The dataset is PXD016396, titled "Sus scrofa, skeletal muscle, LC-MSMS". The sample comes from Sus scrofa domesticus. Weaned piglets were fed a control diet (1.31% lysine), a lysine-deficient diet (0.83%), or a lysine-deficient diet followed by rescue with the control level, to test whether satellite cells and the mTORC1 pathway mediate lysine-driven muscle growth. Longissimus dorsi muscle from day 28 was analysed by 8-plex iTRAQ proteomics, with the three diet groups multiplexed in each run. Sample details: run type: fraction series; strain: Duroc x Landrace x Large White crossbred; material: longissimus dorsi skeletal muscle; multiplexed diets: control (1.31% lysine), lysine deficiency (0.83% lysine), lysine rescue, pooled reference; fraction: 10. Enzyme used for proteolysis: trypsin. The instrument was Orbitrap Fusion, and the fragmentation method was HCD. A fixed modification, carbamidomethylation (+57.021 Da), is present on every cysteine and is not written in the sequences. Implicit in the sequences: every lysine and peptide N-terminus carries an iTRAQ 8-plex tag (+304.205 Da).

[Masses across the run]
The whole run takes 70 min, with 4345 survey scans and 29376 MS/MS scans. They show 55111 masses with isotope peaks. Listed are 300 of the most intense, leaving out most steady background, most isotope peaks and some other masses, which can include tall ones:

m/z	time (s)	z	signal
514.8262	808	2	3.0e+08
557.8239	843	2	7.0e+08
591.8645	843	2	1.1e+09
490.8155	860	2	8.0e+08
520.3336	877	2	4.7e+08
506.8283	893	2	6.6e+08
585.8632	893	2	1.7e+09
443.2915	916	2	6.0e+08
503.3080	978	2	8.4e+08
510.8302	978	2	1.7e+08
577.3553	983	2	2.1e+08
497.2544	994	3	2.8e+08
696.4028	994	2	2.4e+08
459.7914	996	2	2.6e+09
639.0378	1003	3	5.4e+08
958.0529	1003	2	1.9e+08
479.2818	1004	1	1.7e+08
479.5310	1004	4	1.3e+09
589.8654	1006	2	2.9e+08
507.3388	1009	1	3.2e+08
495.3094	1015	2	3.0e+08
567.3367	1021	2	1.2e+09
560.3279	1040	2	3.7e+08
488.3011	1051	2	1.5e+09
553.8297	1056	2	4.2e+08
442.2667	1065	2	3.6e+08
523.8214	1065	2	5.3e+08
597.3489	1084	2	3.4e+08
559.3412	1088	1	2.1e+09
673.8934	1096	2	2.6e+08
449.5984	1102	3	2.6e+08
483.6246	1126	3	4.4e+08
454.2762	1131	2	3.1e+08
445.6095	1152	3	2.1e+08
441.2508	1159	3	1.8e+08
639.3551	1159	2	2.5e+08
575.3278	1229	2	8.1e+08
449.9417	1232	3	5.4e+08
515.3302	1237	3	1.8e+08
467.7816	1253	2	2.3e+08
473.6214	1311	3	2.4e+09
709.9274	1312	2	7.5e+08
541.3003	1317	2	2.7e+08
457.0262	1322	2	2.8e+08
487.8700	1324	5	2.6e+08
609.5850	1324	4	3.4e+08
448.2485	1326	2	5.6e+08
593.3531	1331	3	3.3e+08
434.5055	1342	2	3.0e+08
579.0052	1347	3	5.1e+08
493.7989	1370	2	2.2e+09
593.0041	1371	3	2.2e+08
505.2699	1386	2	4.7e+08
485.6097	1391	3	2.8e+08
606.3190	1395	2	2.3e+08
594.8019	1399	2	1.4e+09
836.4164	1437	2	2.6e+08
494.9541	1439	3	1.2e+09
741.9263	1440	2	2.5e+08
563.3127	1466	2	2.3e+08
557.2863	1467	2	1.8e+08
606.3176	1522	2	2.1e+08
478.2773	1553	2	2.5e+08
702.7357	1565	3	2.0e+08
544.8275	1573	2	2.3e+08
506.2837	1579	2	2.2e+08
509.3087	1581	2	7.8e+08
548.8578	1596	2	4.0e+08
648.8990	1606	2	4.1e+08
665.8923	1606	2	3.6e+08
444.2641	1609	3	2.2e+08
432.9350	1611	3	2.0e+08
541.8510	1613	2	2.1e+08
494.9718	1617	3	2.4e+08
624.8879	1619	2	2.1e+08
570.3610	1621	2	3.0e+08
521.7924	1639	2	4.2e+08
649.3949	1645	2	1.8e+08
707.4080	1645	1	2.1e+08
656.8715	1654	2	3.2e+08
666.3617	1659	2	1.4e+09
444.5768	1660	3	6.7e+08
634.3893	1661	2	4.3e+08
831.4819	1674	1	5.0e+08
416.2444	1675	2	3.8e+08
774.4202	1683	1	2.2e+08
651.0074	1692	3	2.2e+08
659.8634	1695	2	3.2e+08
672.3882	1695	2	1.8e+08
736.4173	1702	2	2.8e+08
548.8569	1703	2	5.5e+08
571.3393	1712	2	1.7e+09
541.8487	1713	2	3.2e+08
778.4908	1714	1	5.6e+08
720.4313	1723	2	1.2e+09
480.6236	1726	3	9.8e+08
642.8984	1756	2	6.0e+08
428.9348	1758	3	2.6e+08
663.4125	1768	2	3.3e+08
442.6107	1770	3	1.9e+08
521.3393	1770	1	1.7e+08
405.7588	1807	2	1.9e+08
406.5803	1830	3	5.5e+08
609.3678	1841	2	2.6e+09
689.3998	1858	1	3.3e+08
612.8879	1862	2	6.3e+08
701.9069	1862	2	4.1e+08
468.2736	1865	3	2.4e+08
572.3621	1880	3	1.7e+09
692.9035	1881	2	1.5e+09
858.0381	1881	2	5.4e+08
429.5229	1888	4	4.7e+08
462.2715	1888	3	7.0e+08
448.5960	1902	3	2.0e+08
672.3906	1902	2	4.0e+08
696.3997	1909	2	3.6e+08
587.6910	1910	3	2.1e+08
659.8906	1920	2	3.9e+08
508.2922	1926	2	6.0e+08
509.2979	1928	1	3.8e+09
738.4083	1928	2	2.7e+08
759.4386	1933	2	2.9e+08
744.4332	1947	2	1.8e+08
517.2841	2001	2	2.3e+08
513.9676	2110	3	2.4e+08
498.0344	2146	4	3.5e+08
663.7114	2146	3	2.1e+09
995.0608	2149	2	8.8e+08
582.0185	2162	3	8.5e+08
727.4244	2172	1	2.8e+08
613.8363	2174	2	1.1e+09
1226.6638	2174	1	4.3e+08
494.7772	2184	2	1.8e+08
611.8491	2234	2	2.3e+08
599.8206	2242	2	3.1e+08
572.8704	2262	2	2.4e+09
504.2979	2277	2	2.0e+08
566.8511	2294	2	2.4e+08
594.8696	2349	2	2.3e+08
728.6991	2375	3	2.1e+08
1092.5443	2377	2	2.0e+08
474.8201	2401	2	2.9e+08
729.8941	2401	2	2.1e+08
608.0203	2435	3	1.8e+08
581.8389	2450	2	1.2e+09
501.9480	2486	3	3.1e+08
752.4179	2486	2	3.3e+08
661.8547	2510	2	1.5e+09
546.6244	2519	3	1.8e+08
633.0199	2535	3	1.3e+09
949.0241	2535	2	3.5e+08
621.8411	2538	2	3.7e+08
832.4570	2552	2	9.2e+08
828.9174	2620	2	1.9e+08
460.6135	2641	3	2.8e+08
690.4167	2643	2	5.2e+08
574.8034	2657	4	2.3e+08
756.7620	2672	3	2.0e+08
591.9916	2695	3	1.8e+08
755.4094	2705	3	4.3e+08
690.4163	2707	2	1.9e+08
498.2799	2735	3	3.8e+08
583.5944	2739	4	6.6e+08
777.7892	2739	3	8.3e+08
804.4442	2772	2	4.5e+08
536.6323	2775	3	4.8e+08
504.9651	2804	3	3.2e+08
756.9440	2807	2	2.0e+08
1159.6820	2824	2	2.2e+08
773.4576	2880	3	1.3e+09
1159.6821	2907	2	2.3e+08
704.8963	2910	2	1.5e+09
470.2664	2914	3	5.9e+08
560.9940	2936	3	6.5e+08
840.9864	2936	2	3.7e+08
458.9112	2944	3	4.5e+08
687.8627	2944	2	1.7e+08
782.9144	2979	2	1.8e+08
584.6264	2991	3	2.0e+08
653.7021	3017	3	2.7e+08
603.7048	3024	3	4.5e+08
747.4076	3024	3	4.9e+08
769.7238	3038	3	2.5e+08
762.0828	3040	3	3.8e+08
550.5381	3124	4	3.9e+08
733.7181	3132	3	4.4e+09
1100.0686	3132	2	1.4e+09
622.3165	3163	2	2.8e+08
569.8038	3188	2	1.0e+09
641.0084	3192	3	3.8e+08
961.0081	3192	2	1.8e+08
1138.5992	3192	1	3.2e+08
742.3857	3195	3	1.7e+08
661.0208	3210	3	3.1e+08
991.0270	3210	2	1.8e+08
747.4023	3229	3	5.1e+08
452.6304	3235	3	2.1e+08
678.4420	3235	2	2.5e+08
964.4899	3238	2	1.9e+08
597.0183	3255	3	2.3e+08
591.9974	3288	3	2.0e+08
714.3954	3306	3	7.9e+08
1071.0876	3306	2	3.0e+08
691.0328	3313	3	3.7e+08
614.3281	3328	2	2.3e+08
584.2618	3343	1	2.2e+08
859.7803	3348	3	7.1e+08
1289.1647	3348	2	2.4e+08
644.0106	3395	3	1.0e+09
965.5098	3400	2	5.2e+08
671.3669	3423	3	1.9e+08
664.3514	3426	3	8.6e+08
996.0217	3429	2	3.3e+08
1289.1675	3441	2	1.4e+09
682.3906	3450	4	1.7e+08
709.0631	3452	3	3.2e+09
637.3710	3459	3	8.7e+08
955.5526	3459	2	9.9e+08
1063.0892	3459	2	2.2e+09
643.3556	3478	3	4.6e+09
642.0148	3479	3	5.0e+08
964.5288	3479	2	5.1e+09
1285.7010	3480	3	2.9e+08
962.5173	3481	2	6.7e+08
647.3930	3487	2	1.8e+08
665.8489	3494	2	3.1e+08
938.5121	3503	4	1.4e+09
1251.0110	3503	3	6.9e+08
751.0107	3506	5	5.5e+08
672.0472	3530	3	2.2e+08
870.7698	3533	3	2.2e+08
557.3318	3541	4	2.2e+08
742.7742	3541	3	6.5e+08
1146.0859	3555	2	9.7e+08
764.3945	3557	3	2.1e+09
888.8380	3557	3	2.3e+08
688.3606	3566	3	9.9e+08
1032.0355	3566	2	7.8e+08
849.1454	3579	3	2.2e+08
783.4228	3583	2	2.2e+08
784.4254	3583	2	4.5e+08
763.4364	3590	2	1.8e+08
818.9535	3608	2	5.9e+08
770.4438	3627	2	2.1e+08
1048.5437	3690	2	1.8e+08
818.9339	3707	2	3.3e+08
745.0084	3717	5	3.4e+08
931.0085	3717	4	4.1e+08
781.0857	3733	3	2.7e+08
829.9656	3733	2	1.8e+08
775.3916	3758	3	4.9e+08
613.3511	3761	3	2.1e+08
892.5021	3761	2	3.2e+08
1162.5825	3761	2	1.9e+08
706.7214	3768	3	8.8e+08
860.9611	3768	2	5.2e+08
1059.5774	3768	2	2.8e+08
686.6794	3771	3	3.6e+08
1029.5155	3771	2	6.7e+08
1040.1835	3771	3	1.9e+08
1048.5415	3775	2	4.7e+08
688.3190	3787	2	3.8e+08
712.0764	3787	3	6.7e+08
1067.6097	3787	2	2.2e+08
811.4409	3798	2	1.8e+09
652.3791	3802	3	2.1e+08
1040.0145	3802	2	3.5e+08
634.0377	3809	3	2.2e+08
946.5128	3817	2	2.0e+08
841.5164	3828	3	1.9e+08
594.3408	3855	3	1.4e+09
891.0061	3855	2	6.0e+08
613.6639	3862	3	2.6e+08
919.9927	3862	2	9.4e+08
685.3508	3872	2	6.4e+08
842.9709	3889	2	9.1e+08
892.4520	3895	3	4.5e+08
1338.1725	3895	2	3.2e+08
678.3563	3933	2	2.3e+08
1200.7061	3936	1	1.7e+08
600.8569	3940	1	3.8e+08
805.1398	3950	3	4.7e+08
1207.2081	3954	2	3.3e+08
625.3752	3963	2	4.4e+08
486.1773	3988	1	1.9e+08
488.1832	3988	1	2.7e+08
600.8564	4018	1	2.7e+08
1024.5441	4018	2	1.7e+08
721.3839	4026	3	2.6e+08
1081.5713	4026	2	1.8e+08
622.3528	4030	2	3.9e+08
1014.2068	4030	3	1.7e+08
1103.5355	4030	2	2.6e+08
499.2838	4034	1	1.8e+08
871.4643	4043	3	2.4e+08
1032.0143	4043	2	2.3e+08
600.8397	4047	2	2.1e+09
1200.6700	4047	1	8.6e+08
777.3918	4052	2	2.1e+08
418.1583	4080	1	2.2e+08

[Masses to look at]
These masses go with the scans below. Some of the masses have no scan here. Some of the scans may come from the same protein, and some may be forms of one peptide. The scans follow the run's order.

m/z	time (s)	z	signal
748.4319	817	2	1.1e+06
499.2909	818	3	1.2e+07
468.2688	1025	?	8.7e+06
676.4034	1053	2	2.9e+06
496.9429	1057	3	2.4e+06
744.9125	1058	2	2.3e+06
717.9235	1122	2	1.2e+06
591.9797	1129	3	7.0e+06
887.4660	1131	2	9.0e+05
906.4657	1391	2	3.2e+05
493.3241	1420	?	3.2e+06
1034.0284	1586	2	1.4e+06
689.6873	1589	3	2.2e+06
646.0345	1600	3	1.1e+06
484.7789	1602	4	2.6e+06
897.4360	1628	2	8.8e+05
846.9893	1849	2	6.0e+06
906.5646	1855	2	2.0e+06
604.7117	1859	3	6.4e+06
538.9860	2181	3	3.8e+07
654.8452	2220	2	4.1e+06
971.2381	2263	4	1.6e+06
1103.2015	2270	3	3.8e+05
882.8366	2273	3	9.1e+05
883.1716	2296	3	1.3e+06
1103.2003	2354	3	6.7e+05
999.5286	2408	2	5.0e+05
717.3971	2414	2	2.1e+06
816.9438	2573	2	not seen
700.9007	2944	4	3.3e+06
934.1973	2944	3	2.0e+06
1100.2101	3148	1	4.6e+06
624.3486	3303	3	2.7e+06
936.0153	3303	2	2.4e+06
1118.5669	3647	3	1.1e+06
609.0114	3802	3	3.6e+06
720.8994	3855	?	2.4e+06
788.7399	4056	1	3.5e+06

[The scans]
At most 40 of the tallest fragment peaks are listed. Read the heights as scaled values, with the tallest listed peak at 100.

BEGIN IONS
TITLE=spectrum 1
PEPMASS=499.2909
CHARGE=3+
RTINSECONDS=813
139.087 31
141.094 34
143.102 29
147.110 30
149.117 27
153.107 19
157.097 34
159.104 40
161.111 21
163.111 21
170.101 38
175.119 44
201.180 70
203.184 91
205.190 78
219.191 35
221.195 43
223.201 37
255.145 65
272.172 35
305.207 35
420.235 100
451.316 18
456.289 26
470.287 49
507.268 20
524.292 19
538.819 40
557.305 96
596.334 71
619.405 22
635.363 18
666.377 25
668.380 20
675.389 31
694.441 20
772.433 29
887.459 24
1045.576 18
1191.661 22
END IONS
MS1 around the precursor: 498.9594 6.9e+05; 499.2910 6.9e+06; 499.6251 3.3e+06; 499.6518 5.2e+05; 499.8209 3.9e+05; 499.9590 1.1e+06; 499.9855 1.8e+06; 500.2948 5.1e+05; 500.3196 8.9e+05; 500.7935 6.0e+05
What each peak is: 175.119 y1 +R, 272.172 y2 +P, 557.305 y5 +PST, 538.819 y7²⁺ +SK, 420.235 b1 +D, 507.268 b2 +S, 470.287 b3²⁺ +K, 255.145 y2-NH3
First choice: DSKPSTPR, 0.99
From: Nucleophosmin (A0A8D0Q4C3)

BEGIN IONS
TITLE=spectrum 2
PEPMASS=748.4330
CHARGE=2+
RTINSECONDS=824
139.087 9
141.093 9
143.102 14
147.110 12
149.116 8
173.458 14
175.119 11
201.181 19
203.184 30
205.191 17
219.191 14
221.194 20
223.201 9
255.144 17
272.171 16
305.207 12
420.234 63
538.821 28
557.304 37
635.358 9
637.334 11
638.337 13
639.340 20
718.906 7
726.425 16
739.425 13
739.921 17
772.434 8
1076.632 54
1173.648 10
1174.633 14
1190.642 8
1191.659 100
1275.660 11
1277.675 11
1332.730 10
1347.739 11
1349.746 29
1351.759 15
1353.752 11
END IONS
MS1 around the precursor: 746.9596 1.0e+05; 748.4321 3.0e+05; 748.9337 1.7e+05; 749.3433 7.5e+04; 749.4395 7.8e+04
The same neutral mass as scan 1, in a different charge state and at about the same time. Shared peaks include scan 1's y1, y2, y5 and y7²⁺.
What each peak is: 175.119 y1 +R, 272.171 y2 +P, 557.304 y5 +PST, 1076.632 y7 +SK, 538.821 y7²⁺, 255.144 y2-NH3, 739.425 precursor-H2O²⁺, 739.921 precursor-NH3²⁺
First choice: DSKPSTPR, 0.98
From: Nucleophosmin (A0A8D0Q4C3)

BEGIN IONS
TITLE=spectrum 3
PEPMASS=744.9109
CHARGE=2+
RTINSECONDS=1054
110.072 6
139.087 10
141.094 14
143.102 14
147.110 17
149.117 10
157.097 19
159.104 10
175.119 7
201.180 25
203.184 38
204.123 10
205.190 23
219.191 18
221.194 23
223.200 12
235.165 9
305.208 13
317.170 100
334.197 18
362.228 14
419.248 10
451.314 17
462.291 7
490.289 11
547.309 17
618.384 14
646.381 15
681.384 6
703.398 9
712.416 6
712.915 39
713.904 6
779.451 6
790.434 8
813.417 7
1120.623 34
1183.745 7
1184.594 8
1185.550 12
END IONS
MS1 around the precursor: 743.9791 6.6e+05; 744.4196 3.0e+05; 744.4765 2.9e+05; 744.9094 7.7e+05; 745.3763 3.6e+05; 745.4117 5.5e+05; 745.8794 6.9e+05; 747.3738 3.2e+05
What each peak is: 451.314 y1 +K, 362.228 b1 +G, 419.248 b2 +G, 490.289 b3 +A, 547.309 b4 +G, 646.381 b5 +V, 703.398 b6 +G, 790.434 b7 +S, 681.384 y3-H2O, 779.451 y5-CH4SO, 462.291 a3, 618.384 a5, 712.915 precursor-CH4SO²⁺, 305.208 tag ion
First choice: GGAGVGSM(ox)TK, 0.99
From: Small ribosomal subunit protein eS19 (RPS19, Q29308)

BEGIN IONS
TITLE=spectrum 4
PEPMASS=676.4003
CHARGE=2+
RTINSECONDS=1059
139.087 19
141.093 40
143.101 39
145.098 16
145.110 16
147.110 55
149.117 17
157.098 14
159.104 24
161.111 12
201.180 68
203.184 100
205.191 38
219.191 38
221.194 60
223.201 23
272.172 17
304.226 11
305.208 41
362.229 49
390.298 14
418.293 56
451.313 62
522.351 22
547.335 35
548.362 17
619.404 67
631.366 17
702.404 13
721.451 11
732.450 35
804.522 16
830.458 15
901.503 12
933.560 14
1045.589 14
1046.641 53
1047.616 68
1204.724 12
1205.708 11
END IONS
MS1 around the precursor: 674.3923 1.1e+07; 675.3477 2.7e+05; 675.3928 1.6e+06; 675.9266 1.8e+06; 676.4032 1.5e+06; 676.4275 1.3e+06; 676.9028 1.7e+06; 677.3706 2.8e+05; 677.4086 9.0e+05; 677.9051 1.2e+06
What each peak is: 451.313 y1 +K, 522.351 y2 +A, 721.451 y4 +AQ, 362.229 b1 +G, 631.366 b4 +PTA, 702.404 b5 +A, 830.458 b6 +Q, 901.503 b7 +A, 305.208 tag ion
First choice: GPTAAQAK, 0.90
From: Endothelial differentiation-related factor 1 (EDF1, A0A4X1SDK4)

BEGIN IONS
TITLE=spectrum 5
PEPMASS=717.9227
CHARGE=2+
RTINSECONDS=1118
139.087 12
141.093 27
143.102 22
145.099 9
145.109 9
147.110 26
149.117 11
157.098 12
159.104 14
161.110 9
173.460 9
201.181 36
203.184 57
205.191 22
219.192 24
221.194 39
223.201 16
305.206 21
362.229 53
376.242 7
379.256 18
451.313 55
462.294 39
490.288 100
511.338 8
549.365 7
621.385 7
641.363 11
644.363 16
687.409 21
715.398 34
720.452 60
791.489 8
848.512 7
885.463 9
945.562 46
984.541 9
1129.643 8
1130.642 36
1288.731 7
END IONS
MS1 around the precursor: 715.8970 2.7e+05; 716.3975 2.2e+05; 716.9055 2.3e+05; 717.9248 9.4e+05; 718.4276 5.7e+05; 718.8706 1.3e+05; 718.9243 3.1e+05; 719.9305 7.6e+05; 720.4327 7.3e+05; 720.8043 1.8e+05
What each peak is: 451.313 y1 +K, 720.452 y4 +P(ox)GV, 791.489 y5 +A, 848.512 y6 +G, 945.562 y7 +P, 362.229 b1 +G, 490.288 b2 +Q, 644.363 b4 +PG, 715.398 b5 +A, 885.463 b7 +P(ox)G, 984.541 b8 +V, 462.294 a2, 687.409 a5, 157.098 GV internal
First choice: GQPGAP(ox)GVK, 0.75; other, 0.25
From: Alpha2 chain of type I collagen (COL1A2, A0A1S7J1Y9), if the peptide is right

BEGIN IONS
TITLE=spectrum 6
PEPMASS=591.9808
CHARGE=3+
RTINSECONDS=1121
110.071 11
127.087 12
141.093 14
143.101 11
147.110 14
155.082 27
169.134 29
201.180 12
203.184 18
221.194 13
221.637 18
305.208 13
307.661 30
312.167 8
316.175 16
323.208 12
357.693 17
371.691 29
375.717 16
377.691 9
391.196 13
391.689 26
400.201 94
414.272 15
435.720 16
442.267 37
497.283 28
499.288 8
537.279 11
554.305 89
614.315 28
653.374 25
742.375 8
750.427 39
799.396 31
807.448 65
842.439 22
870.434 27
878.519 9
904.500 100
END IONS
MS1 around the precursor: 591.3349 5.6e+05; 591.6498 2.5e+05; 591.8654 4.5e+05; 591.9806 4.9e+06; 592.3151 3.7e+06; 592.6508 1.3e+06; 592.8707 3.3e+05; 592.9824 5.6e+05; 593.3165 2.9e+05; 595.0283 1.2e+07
What each peak is: 497.283 y5, 554.305 y6 +G, 653.374 y7 +V, 750.427 y8 +P, 375.717 y8²⁺, 807.448 y9 +G, 904.500 y10 +P, 442.267 b1 +H, 221.637 b1²⁺, 499.288 b2 +G, 614.315 b3 +D, 307.661 b3²⁺, 742.375 b4 +Q, 371.691 b4²⁺, 799.396 b5 +G, 400.201 b5²⁺, 870.434 b6 +A, 435.720 b6²⁺, 312.167 y3-NH3, 537.279 y6-NH3, 391.196 b5-H2O²⁺, 391.689 b5-NH3²⁺, 414.272 a1, 842.439 a6, 127.087 PG-CO internal, 155.082 PG internal, 110.071 imm H
First choice: HGDQGAPGPVGPAGPR, 0.99
From: Alpha2 chain of type I collagen (COL1A2, A0A1S7J1Y9)

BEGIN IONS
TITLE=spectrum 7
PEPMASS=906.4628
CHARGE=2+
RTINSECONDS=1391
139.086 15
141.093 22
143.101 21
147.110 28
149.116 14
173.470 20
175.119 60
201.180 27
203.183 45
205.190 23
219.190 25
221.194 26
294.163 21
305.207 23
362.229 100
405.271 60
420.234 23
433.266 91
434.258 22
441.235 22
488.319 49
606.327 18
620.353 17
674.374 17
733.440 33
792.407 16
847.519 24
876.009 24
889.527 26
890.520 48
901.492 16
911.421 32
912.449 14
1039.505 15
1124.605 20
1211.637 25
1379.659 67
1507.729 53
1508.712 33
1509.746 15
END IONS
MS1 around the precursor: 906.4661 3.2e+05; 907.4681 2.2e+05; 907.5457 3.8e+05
What each peak is: 175.119 y1 +R, 911.421 y10, 1039.505 y12 +GA, 1379.659 y16, 362.229 b1 +G, 433.266 b2 +A, 674.374 b5 +P(ox)GA, 901.492 b8 +VGA, 405.271 a2
First choice: GAP(ox)GAVGAPGPAGANGDR, 0.40; other, 0.60
From: Alpha2 chain of type I collagen (COL1A2, A0A1S7J1Y9), if the peptide is right

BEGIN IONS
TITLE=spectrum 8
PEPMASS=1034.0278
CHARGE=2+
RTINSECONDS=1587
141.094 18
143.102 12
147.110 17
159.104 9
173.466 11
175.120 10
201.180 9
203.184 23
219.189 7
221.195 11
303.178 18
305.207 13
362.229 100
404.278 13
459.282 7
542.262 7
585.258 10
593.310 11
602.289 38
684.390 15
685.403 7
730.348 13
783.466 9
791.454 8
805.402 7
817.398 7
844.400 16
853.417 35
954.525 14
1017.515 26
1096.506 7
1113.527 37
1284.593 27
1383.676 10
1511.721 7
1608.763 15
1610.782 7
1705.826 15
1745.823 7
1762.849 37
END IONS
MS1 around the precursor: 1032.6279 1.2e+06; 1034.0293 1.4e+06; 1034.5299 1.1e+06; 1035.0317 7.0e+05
What each peak is: 175.120 y1 +R, 303.178 y3 +AG, 602.289 y6 +P(ox)GE, 730.348 y8 +GA, 844.400 y9 +N, 1113.527 y12 +P(ox)GV, 1284.593 y14 +GN, 1511.721 y17 +GAV, 1608.763 y18 +P, 1705.826 y19 +P, 853.417 y19²⁺, 459.282 b2 +GP, 783.466 b6, 954.525 b8 +GN, 585.258 y6-NH3, 1096.506 y12-NH3
First choice: GPPGAVGNP(ox)GVNGAP(ox)GEAGR, 0.70; other, 0.30
From: Alpha2 chain of type I collagen (COL1A2, A0A1S7J1Y9), if the peptide is right

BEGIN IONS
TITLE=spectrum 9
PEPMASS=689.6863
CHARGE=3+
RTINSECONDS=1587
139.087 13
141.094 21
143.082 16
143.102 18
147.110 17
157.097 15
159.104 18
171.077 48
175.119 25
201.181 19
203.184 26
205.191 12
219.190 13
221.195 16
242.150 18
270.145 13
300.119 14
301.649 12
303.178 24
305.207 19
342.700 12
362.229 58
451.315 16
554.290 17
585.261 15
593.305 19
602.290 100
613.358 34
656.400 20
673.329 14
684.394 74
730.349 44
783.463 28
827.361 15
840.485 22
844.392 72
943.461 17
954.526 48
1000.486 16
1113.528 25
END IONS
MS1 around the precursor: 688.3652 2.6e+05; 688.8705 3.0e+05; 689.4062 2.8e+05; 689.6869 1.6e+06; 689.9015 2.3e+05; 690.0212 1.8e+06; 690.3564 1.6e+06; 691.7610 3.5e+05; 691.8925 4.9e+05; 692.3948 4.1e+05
What each peak is: 175.119 y1 +R, 303.178 y3 +AG, 602.290 y6 +P(ox)GE, 301.649 y6²⁺, 673.329 y7 +A, 730.349 y8 +G, 844.392 y9 +N, 943.461 y10 +V, 1000.486 y11 +G, 1113.528 y12 +P(ox), 362.229 b1 +G, 613.358 b4 +PPG, 684.394 b5 +A, 783.463 b6 +V, 840.485 b7 +G, 954.526 b8 +N, 585.261 y6-NH3, 827.361 y9-NH3, 656.400 a5, 143.082 P(ox)G-CO internal, 157.097 VG internal, 171.077 P(ox)G internal, 270.145 P(ox)GV internal, 300.119 P(ox)GE internal
First choice: GPPGAVGNP(ox)GVNGAP(ox)GEAGR, 0.75; other, 0.25
From: Alpha2 chain of type I collagen (COL1A2, A0A1S7J1Y9), if the peptide is right

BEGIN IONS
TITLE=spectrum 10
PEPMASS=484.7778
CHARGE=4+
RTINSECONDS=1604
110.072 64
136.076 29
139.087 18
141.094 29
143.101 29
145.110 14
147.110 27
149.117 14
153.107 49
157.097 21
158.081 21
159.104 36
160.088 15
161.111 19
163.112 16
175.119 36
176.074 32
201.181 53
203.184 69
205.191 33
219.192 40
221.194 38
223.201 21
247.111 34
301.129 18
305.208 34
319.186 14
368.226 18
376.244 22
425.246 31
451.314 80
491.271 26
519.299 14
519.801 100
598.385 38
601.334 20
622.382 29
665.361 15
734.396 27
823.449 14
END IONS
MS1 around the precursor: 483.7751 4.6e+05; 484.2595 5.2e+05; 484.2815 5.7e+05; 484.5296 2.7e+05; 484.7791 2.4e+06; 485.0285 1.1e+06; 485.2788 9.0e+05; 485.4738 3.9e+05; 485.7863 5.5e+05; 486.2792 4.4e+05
What each peak is: 451.314 y1 +K, 598.385 y2 +F, 368.226 y3²⁺ +H, 376.244 b1 +A, 491.271 b2 +D, 519.801 b4²⁺ +KD, 601.334 b5²⁺ +Y, 734.396 b7-H2O²⁺, 110.072 imm H, 136.076 imm Y, 305.208 tag ion
First choice: ADKDYHFK, 0.99
From: Nucleophosmin (A0A8D0Q4C3)

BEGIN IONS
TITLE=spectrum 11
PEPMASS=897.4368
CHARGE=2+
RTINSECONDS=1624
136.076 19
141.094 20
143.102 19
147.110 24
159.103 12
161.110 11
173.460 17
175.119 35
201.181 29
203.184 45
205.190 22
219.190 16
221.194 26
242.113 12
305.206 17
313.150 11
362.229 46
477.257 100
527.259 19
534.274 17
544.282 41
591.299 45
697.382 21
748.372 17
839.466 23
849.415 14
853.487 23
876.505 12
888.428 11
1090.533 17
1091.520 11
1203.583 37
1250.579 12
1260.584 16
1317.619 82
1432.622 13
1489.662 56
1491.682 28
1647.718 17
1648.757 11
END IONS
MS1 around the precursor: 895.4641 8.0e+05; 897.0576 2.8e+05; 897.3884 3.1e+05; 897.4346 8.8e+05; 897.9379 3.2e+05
What each peak is: 175.119 y1 +R, 544.282 y6, 748.372 y8 +GF, 849.415 y9 +T, 1090.533 y12 +P(ox)GA, 1203.583 y13 +P(ox), 1260.584 y14 +G, 1317.619 y15 +G, 1432.622 y16 +D, 362.229 b1 +G, 477.257 b2 +D, 534.274 b3 +G, 591.299 b4 +G, 1250.579 b11, 1491.682 b14 +P(ox)GA, 527.259 y6-NH3, 888.428 precursor-H2O²⁺, 242.113 P(ox)GA internal, 313.150 P(ox)GAA internal
First choice: GDGGP(ox)P(ox)GATGFP(ox)GAAGR, 0.75; other, 0.25
From: Alpha2 chain of type I collagen (COL1A2, A0A1S7J1Y9), if the peptide is right

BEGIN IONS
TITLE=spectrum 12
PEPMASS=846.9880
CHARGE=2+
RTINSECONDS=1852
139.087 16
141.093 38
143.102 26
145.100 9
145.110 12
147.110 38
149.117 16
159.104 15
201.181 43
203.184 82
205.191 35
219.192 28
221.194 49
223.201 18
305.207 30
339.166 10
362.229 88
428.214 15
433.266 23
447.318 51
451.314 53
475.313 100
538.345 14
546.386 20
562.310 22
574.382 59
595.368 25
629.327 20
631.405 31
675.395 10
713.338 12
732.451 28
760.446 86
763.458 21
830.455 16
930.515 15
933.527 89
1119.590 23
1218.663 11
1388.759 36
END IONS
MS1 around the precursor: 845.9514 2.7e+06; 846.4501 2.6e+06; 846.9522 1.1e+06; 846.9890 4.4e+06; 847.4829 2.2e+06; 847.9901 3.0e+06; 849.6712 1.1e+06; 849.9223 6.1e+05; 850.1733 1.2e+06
What each peak is: 451.314 y1 +K, 538.345 y2 +S, 595.368 y3 +G, 763.458 y5 +PA, 933.527 y7 +P(ox)G, 1119.590 y9 +GE, 1218.663 y10 +V, 362.229 b1 +G, 475.313 b2 +L, 574.382 b3 +V, 631.405 b4 +G, 760.446 b5 +E, 930.515 b7 +P(ox)G, 447.318 a2, 546.386 a3, 732.451 a5, 339.166 P(ox)GPA internal
First choice: GLVGEP(ox)GPAGSK, 0.75; other, 0.25
From: Alpha2 chain of type I collagen (COL1A2, A0A1S7J1Y9), if the peptide is right

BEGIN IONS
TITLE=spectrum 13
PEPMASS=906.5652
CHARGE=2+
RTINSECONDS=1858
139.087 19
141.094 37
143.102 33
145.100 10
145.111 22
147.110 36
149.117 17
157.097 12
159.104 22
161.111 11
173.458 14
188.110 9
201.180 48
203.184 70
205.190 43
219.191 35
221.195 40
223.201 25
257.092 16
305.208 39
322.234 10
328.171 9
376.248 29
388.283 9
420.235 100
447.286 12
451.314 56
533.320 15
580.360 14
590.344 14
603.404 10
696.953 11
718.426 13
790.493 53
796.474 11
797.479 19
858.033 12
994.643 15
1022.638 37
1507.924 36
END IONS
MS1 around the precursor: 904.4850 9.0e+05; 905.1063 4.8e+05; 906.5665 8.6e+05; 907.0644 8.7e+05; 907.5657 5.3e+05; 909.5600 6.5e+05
What each peak is: 451.314 y1 +K, 580.360 y2 +E, 790.493 y4 +PI, 696.953 y7²⁺ +IGK, 420.235 b1 +D, 533.320 b2 +I, 590.344 b3 +G, 1022.638 b4 +K, 994.643 a4
First choice: DIGKPIEK, 0.99
From: Endothelial differentiation-related factor 1 (EDF1, A0A4X1SDK4)

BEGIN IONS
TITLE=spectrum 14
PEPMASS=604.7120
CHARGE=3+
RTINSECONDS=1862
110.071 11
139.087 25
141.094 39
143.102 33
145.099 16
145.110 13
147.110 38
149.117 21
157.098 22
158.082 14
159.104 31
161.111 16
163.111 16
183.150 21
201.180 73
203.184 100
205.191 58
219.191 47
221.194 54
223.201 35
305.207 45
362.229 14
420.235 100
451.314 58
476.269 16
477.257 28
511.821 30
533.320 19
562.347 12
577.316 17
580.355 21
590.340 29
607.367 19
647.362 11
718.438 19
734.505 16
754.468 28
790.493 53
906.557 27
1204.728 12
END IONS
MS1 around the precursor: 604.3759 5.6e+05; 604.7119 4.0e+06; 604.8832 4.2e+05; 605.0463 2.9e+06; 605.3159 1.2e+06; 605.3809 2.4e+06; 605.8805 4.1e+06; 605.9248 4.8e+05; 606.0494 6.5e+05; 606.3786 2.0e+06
Same neutral mass as scan 13, in a different charge state and at about the same time. Recurring here: that scan's b1, b2, b3, y1, y2 and y4.
What each peak is: 451.314 y1 +K, 580.355 y2 +E, 790.493 y4 +PI, 420.235 b1 +D, 533.320 b2 +I, 590.340 b3 +G, 511.821 b4²⁺ +K, 562.347 a3, 906.557 precursor²⁺, 305.207 tag ion
First choice: DIGKPIEK, 0.99
From: Endothelial differentiation-related factor 1 (EDF1, A0A4X1SDK4)

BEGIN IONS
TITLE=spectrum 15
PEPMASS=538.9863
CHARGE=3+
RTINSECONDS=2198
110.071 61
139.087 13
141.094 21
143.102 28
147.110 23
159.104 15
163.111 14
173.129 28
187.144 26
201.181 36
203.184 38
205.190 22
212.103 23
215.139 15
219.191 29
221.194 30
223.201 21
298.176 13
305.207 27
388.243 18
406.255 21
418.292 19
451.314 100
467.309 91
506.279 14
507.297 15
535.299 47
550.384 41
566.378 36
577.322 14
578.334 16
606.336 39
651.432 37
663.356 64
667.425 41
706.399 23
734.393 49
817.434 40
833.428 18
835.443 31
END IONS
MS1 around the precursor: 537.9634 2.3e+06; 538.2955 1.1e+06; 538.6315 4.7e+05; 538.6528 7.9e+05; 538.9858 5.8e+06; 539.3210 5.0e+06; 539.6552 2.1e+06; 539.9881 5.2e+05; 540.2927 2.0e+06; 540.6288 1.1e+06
What each peak is: nothing assigned
First choice: not identified

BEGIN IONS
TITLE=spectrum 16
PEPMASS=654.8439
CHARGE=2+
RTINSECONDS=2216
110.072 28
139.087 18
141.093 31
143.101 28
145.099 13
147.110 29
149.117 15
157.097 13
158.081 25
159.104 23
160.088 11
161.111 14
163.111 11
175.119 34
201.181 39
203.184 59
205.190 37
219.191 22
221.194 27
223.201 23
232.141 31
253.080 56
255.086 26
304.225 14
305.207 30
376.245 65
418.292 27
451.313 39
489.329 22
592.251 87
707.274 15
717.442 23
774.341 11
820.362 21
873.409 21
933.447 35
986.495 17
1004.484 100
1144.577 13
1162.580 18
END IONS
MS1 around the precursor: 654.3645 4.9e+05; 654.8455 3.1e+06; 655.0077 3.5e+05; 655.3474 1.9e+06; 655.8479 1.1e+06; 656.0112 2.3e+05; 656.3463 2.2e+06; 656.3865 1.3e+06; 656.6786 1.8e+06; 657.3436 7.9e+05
What each peak is: 175.119 y1 +R, 232.141 y2 +G, 592.251 y5 +ACE, 707.274 y6 +D, 820.362 y7 +L, 933.447 y8 +L, 376.245 b1 +A, 489.329 b2 +L, 717.442 b4 +LD
First choice: ALLDACEGR, 0.99
From: Spectrin beta chain (A0A480YNX2)

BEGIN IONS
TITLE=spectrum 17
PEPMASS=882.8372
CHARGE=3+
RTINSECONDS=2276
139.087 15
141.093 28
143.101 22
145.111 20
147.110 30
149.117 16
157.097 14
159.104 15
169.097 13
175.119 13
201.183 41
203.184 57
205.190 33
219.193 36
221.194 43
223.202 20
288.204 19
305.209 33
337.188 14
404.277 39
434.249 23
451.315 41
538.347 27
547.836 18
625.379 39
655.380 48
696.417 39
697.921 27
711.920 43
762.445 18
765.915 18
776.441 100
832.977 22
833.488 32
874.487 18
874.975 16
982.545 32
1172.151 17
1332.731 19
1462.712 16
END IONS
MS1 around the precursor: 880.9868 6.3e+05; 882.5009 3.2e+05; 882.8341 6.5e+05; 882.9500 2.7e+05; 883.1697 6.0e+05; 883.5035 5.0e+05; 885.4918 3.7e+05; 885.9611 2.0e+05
What each peak is: 451.315 y1 +K, 538.347 y2 +S, 625.379 y3 +S, 696.417 y4 +A, 982.545 y7 +TGQ, 404.277 b1 +V, 547.836 b4²⁺ +KEE, 655.380 b7²⁺ +GTG, 711.920 b8²⁺ +L, 776.441 b9²⁺ +E, 832.977 b10²⁺ +L, 305.209 tag ion
First choice: VKEEGTGLELTGQASSK, 0.99
From: PZP alpha-2-macroglobulin like (PZP, A0A8D0PV72)

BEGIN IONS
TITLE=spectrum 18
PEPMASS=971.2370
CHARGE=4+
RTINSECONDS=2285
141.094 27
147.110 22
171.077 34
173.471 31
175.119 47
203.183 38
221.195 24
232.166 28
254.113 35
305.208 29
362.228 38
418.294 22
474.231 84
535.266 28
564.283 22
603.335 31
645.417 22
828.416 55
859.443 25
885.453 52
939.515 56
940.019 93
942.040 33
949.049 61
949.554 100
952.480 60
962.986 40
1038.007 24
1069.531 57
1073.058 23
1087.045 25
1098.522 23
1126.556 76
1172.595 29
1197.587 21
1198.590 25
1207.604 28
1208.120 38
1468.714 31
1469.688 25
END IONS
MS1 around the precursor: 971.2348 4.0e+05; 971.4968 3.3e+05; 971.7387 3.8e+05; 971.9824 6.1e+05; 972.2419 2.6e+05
What each peak is: 175.119 y1 +R, 474.231 y4 +P(ox)GE, 828.416 y8, 885.453 y9 +G, 1069.531 y11 +PS, 535.266 y11²⁺, 1126.556 y12 +G, 1197.587 y13 +A, 1468.714 y16 +P(ox)GT, 362.228 b1 +G, 603.335 b4 +PSG, 859.443 b12²⁺, 952.480 b14²⁺ +GE, 1087.045 b17²⁺ +P(ox)GV, 1207.604 b20²⁺ +LGA, 171.077 GP(ox) internal, 1198.590 y13 iso1
First choice: GPSGP(ox)P(ox)GP(ox)DGNKGEP(ox)GVLGAP(ox)GTAGPSGPSGLP(ox)GER, 0.30; other, 0.70
From: Alpha2 chain of type I collagen (COL1A2, A0A1S7J1Y9), if the peptide is right

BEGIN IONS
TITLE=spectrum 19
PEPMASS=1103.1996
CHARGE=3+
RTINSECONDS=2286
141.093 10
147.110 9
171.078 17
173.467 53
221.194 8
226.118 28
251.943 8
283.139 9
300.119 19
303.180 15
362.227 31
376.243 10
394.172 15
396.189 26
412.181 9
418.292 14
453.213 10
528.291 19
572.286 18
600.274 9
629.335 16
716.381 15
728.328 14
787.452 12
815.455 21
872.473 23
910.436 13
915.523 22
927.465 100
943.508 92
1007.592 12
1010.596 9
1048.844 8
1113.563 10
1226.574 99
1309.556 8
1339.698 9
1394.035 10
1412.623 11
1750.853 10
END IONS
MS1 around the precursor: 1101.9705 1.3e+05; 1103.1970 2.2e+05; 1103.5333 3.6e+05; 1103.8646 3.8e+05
What each peak is: 303.180 y3 +GAR, 528.291 y6 +GPA, 629.335 y7 +T, 927.465 y10 +P(ox)GQ, 1226.574 y13 +P(ox)GE, 1412.623 y15 +GE, 362.227 b1 +G, 716.381 b5, 815.455 b6 +V, 872.473 b7 +G, 943.508 b8 +A, 1113.563 b10 +P(ox)G, 910.436 y10-NH3, 915.523 a8, 171.078 P(ox)G internal, 226.118 PQ internal, 283.139 GPQ internal, 300.119 GEP(ox) internal, 396.189 P(ox)GPQ internal, 600.274 P(ox)GPQGF internal
First choice: GP(ox)P(ox)GAVGAP(ox)GPQGFQGPAGEP(ox)GEP(ox)GQTGPAGAR, 0.35; other, 0.65
From: Alpha2 chain of type I collagen (COL1A2, A0A1S7J1Y9), if the peptide is right

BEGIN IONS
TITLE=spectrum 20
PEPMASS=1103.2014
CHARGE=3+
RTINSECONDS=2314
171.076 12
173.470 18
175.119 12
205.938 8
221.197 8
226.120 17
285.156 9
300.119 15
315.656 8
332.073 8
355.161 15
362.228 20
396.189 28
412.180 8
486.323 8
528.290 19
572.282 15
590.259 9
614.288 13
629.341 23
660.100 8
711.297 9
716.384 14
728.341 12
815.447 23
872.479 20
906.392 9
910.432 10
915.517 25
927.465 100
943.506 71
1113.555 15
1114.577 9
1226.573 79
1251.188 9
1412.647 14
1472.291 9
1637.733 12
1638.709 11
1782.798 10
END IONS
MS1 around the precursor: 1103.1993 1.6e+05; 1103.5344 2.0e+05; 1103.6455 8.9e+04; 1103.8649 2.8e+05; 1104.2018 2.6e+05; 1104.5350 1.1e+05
What each peak is: 175.119 y1 +R, 528.290 y6, 629.341 y7 +T, 927.465 y10 +P(ox)GQ, 1226.573 y13 +P(ox)GE, 1412.647 y15 +GE, 1637.733 y18 +GPA, 362.228 b1 +G, 716.384 b5, 815.447 b6 +V, 872.479 b7 +G, 943.506 b8 +A, 910.432 y10-NH3, 915.517 a8, 171.076 P(ox)G internal, 226.120 PQ internal, 285.156 GAVG internal, 300.119 GEP(ox) internal, 355.161 P(ox)P(ox)GA internal, 396.189 P(ox)GPQ internal
First choice: GP(ox)P(ox)GAVGAP(ox)GPQGFQGPAGEP(ox)GEP(ox)GQTGPAGAR, 0.35; other, 0.65
From: Alpha2 chain of type I collagen (COL1A2, A0A1S7J1Y9), if the peptide is right

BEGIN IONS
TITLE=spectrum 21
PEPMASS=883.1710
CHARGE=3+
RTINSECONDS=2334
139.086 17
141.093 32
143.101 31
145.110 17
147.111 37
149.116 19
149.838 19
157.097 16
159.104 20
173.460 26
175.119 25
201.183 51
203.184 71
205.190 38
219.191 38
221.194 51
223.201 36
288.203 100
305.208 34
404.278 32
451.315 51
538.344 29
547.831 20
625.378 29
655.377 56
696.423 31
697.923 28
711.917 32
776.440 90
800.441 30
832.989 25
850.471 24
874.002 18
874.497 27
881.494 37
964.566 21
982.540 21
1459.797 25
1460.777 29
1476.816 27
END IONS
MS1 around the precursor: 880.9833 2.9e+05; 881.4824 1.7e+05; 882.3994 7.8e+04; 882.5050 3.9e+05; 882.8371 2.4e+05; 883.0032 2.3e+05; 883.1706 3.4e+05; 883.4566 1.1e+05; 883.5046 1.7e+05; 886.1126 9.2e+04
What each peak is: 451.315 y1 +K, 538.344 y2 +S, 625.378 y3 +S, 881.494 y6 +GQA, 982.540 y7 +T, 404.278 b1 +V, 547.831 b4²⁺ +KEE, 655.377 b7²⁺ +GTG, 711.917 b8²⁺ +L, 776.440 b9²⁺ +E, 832.989 b10²⁺ +L, 874.497 b11-H2O²⁺, 305.208 tag ion
First choice: VKEEGTGLELTGQASSK isolated at M+1, 0.99
From: PZP alpha-2-macroglobulin like (PZP, A0A8D0PV72)

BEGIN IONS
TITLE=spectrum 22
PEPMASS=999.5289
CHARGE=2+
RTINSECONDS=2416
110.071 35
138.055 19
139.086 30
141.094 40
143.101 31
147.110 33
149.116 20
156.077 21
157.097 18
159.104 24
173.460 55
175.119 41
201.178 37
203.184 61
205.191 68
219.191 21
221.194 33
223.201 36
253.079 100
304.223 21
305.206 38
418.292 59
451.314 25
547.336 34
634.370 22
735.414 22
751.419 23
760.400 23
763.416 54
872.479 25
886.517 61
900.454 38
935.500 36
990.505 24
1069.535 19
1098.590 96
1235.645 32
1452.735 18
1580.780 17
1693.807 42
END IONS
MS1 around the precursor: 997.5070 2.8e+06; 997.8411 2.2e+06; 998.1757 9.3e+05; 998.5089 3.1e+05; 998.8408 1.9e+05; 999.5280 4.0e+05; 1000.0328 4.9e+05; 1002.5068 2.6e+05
What each peak is: 175.119 y1 +R, 886.517 y8, 1098.590 y10 +PD, 1235.645 y11 +H, 1580.780 y14 +ESE, 418.292 b1 +L, 547.336 b2 +E, 634.370 b3 +S, 763.416 b4 +E, 735.414 a4, 110.071 imm H
First choice: LESEHPDQAQAILSR, 0.99
From: Spectrin beta chain (A0A480YNX2)

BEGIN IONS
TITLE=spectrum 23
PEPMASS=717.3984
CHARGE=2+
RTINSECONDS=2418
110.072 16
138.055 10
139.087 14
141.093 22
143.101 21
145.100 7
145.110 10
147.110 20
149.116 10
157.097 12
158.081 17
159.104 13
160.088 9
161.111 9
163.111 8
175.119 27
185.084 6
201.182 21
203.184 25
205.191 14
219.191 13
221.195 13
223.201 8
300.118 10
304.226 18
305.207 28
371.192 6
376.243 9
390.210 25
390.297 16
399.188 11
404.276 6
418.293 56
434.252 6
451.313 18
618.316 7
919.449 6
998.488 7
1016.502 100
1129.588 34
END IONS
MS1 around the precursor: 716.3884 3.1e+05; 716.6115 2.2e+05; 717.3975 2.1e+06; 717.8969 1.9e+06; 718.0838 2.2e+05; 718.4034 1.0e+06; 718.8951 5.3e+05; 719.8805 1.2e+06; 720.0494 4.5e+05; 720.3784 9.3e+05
What each peak is: 175.119 y1 +R, 390.210 y4 +GSA, 618.316 y6 +VE, 919.449 y9 +SDV, 1016.502 y10 +P, 418.293 b1 +L, 998.488 y10-H2O, 300.118 PSD internal, 399.188 PSDV internal
First choice: LPSDVVEGSAR, 0.99
From: PZP alpha-2-macroglobulin like (PZP, A0A8D0PV72)

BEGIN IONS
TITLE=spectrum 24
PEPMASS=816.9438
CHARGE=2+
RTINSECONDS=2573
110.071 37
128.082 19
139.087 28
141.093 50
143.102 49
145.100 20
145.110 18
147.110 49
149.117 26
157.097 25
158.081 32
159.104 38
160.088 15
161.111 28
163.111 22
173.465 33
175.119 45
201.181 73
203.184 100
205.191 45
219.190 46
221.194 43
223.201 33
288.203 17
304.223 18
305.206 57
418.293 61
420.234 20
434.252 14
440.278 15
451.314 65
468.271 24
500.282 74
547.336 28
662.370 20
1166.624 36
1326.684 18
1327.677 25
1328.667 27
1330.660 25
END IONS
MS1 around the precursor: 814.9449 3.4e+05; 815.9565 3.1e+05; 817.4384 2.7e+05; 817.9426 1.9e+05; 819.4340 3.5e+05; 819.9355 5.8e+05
What each peak is: 451.314 y1 +K, 418.293 b1 +I, 547.336 b2 +E, 662.370 b3 +N(deam)
First choice: IEN(deam)CFVNK, 0.25; other, 0.75
From: PZP alpha-2-macroglobulin like (PZP, A0A8D0PV72), if the peptide is right

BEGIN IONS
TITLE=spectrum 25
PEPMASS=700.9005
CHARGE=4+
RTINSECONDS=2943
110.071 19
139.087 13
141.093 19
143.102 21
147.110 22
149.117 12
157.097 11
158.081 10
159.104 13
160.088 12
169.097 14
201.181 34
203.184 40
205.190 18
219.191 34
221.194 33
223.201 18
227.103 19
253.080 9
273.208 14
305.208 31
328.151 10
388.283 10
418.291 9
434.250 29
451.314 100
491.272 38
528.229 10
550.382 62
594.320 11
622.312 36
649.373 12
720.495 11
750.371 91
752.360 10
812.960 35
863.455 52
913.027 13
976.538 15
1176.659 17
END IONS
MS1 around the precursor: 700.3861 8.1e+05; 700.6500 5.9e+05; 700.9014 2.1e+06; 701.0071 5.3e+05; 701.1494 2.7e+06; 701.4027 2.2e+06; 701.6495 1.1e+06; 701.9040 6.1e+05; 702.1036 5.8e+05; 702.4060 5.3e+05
What each peak is: 451.314 y1 +K, 550.382 y2 +V, 720.495 y4 +AV, 1176.659 y8, 913.027 y11²⁺ +SEK, 434.250 b1 +E, 491.272 b2 +G, 622.312 b3 +M, 750.371 b4 +Q, 863.455 b5 +L, 976.538 b6 +I, 812.960 b9²⁺ +SEK, 594.320 a3, 227.103 PE internal, 328.151 PET internal, 528.229 PETEA internal
First choice: EGMQLISEKPETEAVVK, 0.99
From: Spectrin beta chain (A0A480YNX2)

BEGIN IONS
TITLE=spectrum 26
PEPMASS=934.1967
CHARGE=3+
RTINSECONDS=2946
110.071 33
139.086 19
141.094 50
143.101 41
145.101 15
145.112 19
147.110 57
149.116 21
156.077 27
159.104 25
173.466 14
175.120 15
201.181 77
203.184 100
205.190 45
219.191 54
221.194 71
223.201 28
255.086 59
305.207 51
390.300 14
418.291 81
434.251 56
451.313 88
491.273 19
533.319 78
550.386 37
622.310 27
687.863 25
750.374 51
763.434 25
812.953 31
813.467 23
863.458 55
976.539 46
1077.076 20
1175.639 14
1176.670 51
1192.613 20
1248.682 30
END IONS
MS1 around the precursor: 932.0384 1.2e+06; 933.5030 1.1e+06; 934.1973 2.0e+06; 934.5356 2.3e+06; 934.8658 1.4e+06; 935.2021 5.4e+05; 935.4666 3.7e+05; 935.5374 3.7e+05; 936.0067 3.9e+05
Same neutral mass as scan 25, at another charge and at about the same time. Recurring here: scan 25's b3, b4, b5, b6, b9²⁺, y1, y2 and y8.
What each peak is: 451.313 y1 +K, 550.386 y2 +V, 1176.670 y8, 434.251 b1 +E, 491.273 b2 +G, 622.310 b3 +M, 750.374 b4 +Q, 863.458 b5 +L, 976.539 b6 +I, 1192.613 b8 +SE, 812.953 b9²⁺ +K, 1175.639 b16²⁺
First choice: EGMQLISEKPETEAVVK, 0.99
From: Spectrin beta chain (A0A480YNX2)

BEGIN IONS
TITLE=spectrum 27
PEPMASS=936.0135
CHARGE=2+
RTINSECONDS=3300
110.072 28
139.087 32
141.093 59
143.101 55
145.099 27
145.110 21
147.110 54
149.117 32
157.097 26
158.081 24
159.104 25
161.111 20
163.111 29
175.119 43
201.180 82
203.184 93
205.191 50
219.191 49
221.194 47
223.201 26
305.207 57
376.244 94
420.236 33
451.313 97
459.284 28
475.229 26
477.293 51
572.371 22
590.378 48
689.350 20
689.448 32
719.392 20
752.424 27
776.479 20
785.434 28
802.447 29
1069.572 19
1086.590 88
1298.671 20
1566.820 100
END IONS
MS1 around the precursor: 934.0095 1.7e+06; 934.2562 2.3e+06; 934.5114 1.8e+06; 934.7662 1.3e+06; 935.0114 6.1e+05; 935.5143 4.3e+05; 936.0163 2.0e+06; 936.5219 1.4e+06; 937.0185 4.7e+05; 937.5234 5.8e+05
What each peak is: 451.313 y1 +K, 752.424 y3 +WD, 376.244 b1 +A, 477.293 b2 +T, 590.378 b3 +I, 689.448 b4 +V, 776.479 b5 +S, 689.350 y9-NH3²⁺, 459.284 b2-H2O, 572.371 b3-H2O
First choice: ATIVSVEDWDK, 0.99
From: E3 ubiquitin-protein ligase RNF123 (RNF123, A0A8D1MJ80)

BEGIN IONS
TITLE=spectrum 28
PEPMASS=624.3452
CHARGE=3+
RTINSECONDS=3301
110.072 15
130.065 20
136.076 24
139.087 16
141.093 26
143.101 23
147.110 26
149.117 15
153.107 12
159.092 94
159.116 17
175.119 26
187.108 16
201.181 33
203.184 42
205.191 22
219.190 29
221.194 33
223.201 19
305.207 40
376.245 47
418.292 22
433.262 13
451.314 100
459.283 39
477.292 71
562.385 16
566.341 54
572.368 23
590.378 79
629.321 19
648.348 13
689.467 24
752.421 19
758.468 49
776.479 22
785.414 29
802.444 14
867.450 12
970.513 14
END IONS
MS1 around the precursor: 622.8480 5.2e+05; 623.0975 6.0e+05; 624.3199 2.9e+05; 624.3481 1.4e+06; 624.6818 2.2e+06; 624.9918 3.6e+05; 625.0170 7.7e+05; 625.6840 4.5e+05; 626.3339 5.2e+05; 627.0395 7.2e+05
Same neutral mass as scan 27, at another charge and at about the same time. Recurring here: that scan's b1, b2, b3, b5, y1 and y3.
What each peak is: 451.314 y1 +K, 566.341 y2 +D, 752.421 y3 +W, 867.450 y4 +D, 376.245 b1 +A, 477.292 b2 +T, 590.378 b3 +I, 776.479 b5 +VS, 459.283 b2-H2O, 572.368 b3-H2O, 758.468 b5-H2O, 562.385 a3, 187.108 VS internal, 159.092 imm W
First choice: ATIVSVEDWDK, 0.99
From: E3 ubiquitin-protein ligase RNF123 (RNF123, A0A8D1MJ80)

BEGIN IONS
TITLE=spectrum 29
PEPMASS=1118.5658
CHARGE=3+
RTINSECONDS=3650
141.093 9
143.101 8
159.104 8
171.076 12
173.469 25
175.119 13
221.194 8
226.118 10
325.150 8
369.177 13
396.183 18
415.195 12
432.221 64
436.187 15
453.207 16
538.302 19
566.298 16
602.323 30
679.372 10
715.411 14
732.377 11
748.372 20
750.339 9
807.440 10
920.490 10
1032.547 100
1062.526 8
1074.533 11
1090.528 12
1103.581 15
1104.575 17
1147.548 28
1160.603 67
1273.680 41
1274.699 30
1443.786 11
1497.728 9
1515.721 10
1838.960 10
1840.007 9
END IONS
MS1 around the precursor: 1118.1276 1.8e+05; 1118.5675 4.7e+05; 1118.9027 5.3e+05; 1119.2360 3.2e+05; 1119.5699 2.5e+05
What each peak is: 175.119 y1 +R, 432.221 y4 +P(ox)GS, 602.323 y6 +GL, 715.411 y7 +L, 1032.547 y10 +P(ox)GF, 1103.581 y11 +A, 1160.603 y12 +G, 1273.680 y13 +L, 1443.786 y15 +GI, 1838.960 y19, 748.372 b5, 1090.528 b9, 1147.548 b10 +G, 1515.721 b14, 415.195 y4-NH3, 1497.728 b14-H2O, 1062.526 a9, 171.076 P(ox)G internal, 226.118 PQ internal, 325.150 GPP(ox)G internal, 369.177 PP(ox)GT internal, 453.207 P(ox)GPQG internal, 1104.575 y11 iso1
First choice: GP(ox)SGEP(ox)GTAGPP(ox)GTP(ox)GPQGILGAP(ox)GFLGLP(ox)GSR, 0.35; other, 0.65
From: Alpha2 chain of type I collagen (COL1A2, A0A1S7J1Y9), if the peptide is right

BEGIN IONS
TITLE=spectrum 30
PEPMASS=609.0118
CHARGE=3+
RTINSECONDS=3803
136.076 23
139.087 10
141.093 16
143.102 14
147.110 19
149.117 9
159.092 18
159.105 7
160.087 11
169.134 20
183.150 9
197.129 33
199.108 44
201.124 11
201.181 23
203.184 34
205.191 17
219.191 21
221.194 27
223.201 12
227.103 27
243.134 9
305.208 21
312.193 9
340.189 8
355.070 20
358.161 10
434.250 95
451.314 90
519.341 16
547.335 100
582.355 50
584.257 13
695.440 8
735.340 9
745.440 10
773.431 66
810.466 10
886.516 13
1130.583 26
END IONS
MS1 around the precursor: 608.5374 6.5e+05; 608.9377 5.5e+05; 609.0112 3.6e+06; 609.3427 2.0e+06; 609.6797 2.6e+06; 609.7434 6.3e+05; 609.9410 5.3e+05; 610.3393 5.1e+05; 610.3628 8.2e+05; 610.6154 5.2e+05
What each peak is: 451.314 y1 +K, 582.355 y2 +M, 695.440 y3 +L, 810.466 y4 +D, 434.250 b1 +E, 547.335 b2 +L, 773.431 b4 +PE, 886.516 b5 +L, 1130.583 b7 +ED, 519.341 a2, 745.440 a4, 199.108 PE-CO internal, 227.103 PE internal, 243.134 EL internal, 358.161 LED internal, 584.257 PELED internal
First choice: ELPELEDLMK, 0.99
From: Glyoxalase domain-containing protein 4 (A0A480YQJ2)

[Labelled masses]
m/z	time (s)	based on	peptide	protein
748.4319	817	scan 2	DSKPSTPR	Nucleophosmin (A0A8D0Q4C3)
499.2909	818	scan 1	DSKPSTPR	Nucleophosmin (A0A8D0Q4C3)
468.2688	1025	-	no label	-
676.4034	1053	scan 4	GPTAAQAK	EDF1
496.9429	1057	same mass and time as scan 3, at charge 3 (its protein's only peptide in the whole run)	GGAGVGSM(ox)TK	RPS19 (rests on one peptide)
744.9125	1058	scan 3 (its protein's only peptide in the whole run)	GGAGVGSM(ox)TK	RPS19 (rests on one peptide)
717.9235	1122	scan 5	GQPGAP(ox)GVK (uncertain)	COL1A2, if the peptide is right
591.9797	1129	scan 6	HGDQGAPGPVGPAGPR	COL1A2
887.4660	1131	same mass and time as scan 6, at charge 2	HGDQGAPGPVGPAGPR	COL1A2
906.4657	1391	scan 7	GAP(ox)GAVGAPGPAGANGDR (only a guess)	COL1A2, if the peptide is right
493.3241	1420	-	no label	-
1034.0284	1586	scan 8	GPPGAVGNP(ox)GVNGAP(ox)GEAGR (uncertain)	COL1A2, if the peptide is right
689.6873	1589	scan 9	GPPGAVGNP(ox)GVNGAP(ox)GEAGR (uncertain)	COL1A2, if the peptide is right
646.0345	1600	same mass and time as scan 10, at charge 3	ADKDYHFK	Nucleophosmin (A0A8D0Q4C3)
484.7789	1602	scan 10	ADKDYHFK	Nucleophosmin (A0A8D0Q4C3)
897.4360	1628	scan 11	GDGGP(ox)P(ox)GATGFP(ox)GAAGR (uncertain)	COL1A2, if the peptide is right
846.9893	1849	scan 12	GLVGEP(ox)GPAGSK (uncertain)	COL1A2, if the peptide is right
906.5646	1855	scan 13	DIGKPIEK	EDF1
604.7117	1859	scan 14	DIGKPIEK	EDF1
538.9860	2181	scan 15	no label	-
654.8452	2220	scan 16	ALLDACEGR	Spectrin beta chain (A0A480YNX2)
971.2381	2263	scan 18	GPSGP(ox)P(ox)GP(ox)DGNKGEP(ox)GVLGAP(ox)GTAGPSGPSGLP(ox)GER (only a guess)	COL1A2, if the peptide is right
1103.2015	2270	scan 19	GP(ox)P(ox)GAVGAP(ox)GPQGFQGPAGEP(ox)GEP(ox)GQTGPAGAR (only a guess)	COL1A2, if the peptide is right
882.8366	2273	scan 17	VKEEGTGLELTGQASSK	PZP
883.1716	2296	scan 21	VKEEGTGLELTGQASSK isolated at M+1	PZP
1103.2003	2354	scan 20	GP(ox)P(ox)GAVGAP(ox)GPQGFQGPAGEP(ox)GEP(ox)GQTGPAGAR (only a guess)	COL1A2, if the peptide is right
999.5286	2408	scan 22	LESEHPDQAQAILSR	Spectrin beta chain (A0A480YNX2)
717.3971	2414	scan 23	LPSDVVEGSAR	PZP
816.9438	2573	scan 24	IEN(deam)CFVNK (only a guess)	PZP, if the peptide is right
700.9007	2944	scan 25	EGMQLISEKPETEAVVK	Spectrin beta chain (A0A480YNX2)
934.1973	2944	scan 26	EGMQLISEKPETEAVVK	Spectrin beta chain (A0A480YNX2)
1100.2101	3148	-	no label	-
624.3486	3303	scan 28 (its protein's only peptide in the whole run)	ATIVSVEDWDK	RNF123 (rests on one peptide)
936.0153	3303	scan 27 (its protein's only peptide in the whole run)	ATIVSVEDWDK	RNF123 (rests on one peptide)
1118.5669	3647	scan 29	GP(ox)SGEP(ox)GTAGPP(ox)GTP(ox)GPQGILGAP(ox)GFLGLP(ox)GSR (only a guess)	COL1A2, if the peptide is right
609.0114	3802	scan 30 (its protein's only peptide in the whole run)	ELPELEDLMK	Glyoxalase domain-containing protein 4 (A0A480YQJ2) (rests on one peptide)
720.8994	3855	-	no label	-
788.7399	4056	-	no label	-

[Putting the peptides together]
- Scans 1, 2 and 10: 2 peptides of Nucleophosmin (A0A8D0Q4C3). These scans cover residues 25-32 and 214-221 of its 316 residues.
- Scans 4, 13 and 14: 2 peptides of Endothelial differentiation-related factor 1 (EDF1, A0A4X1SDK4). These scans cover residues 71-78 and 191-198 of its 203 residues.
- Scans 16, 22, 25 and 26: 3 peptides of Spectrin beta chain (A0A480YNX2). These scans cover residues 1031-1045, 1345-1361 and 1904-1912 of its 2373 residues.
- Scans 17, 21 and 23: 2 peptides of PZP alpha-2-macroglobulin like (PZP, A0A8D0PV72). These scans cover residues 360-376 and 986-996 of its 1526 residues. Scan 24 may belong here too.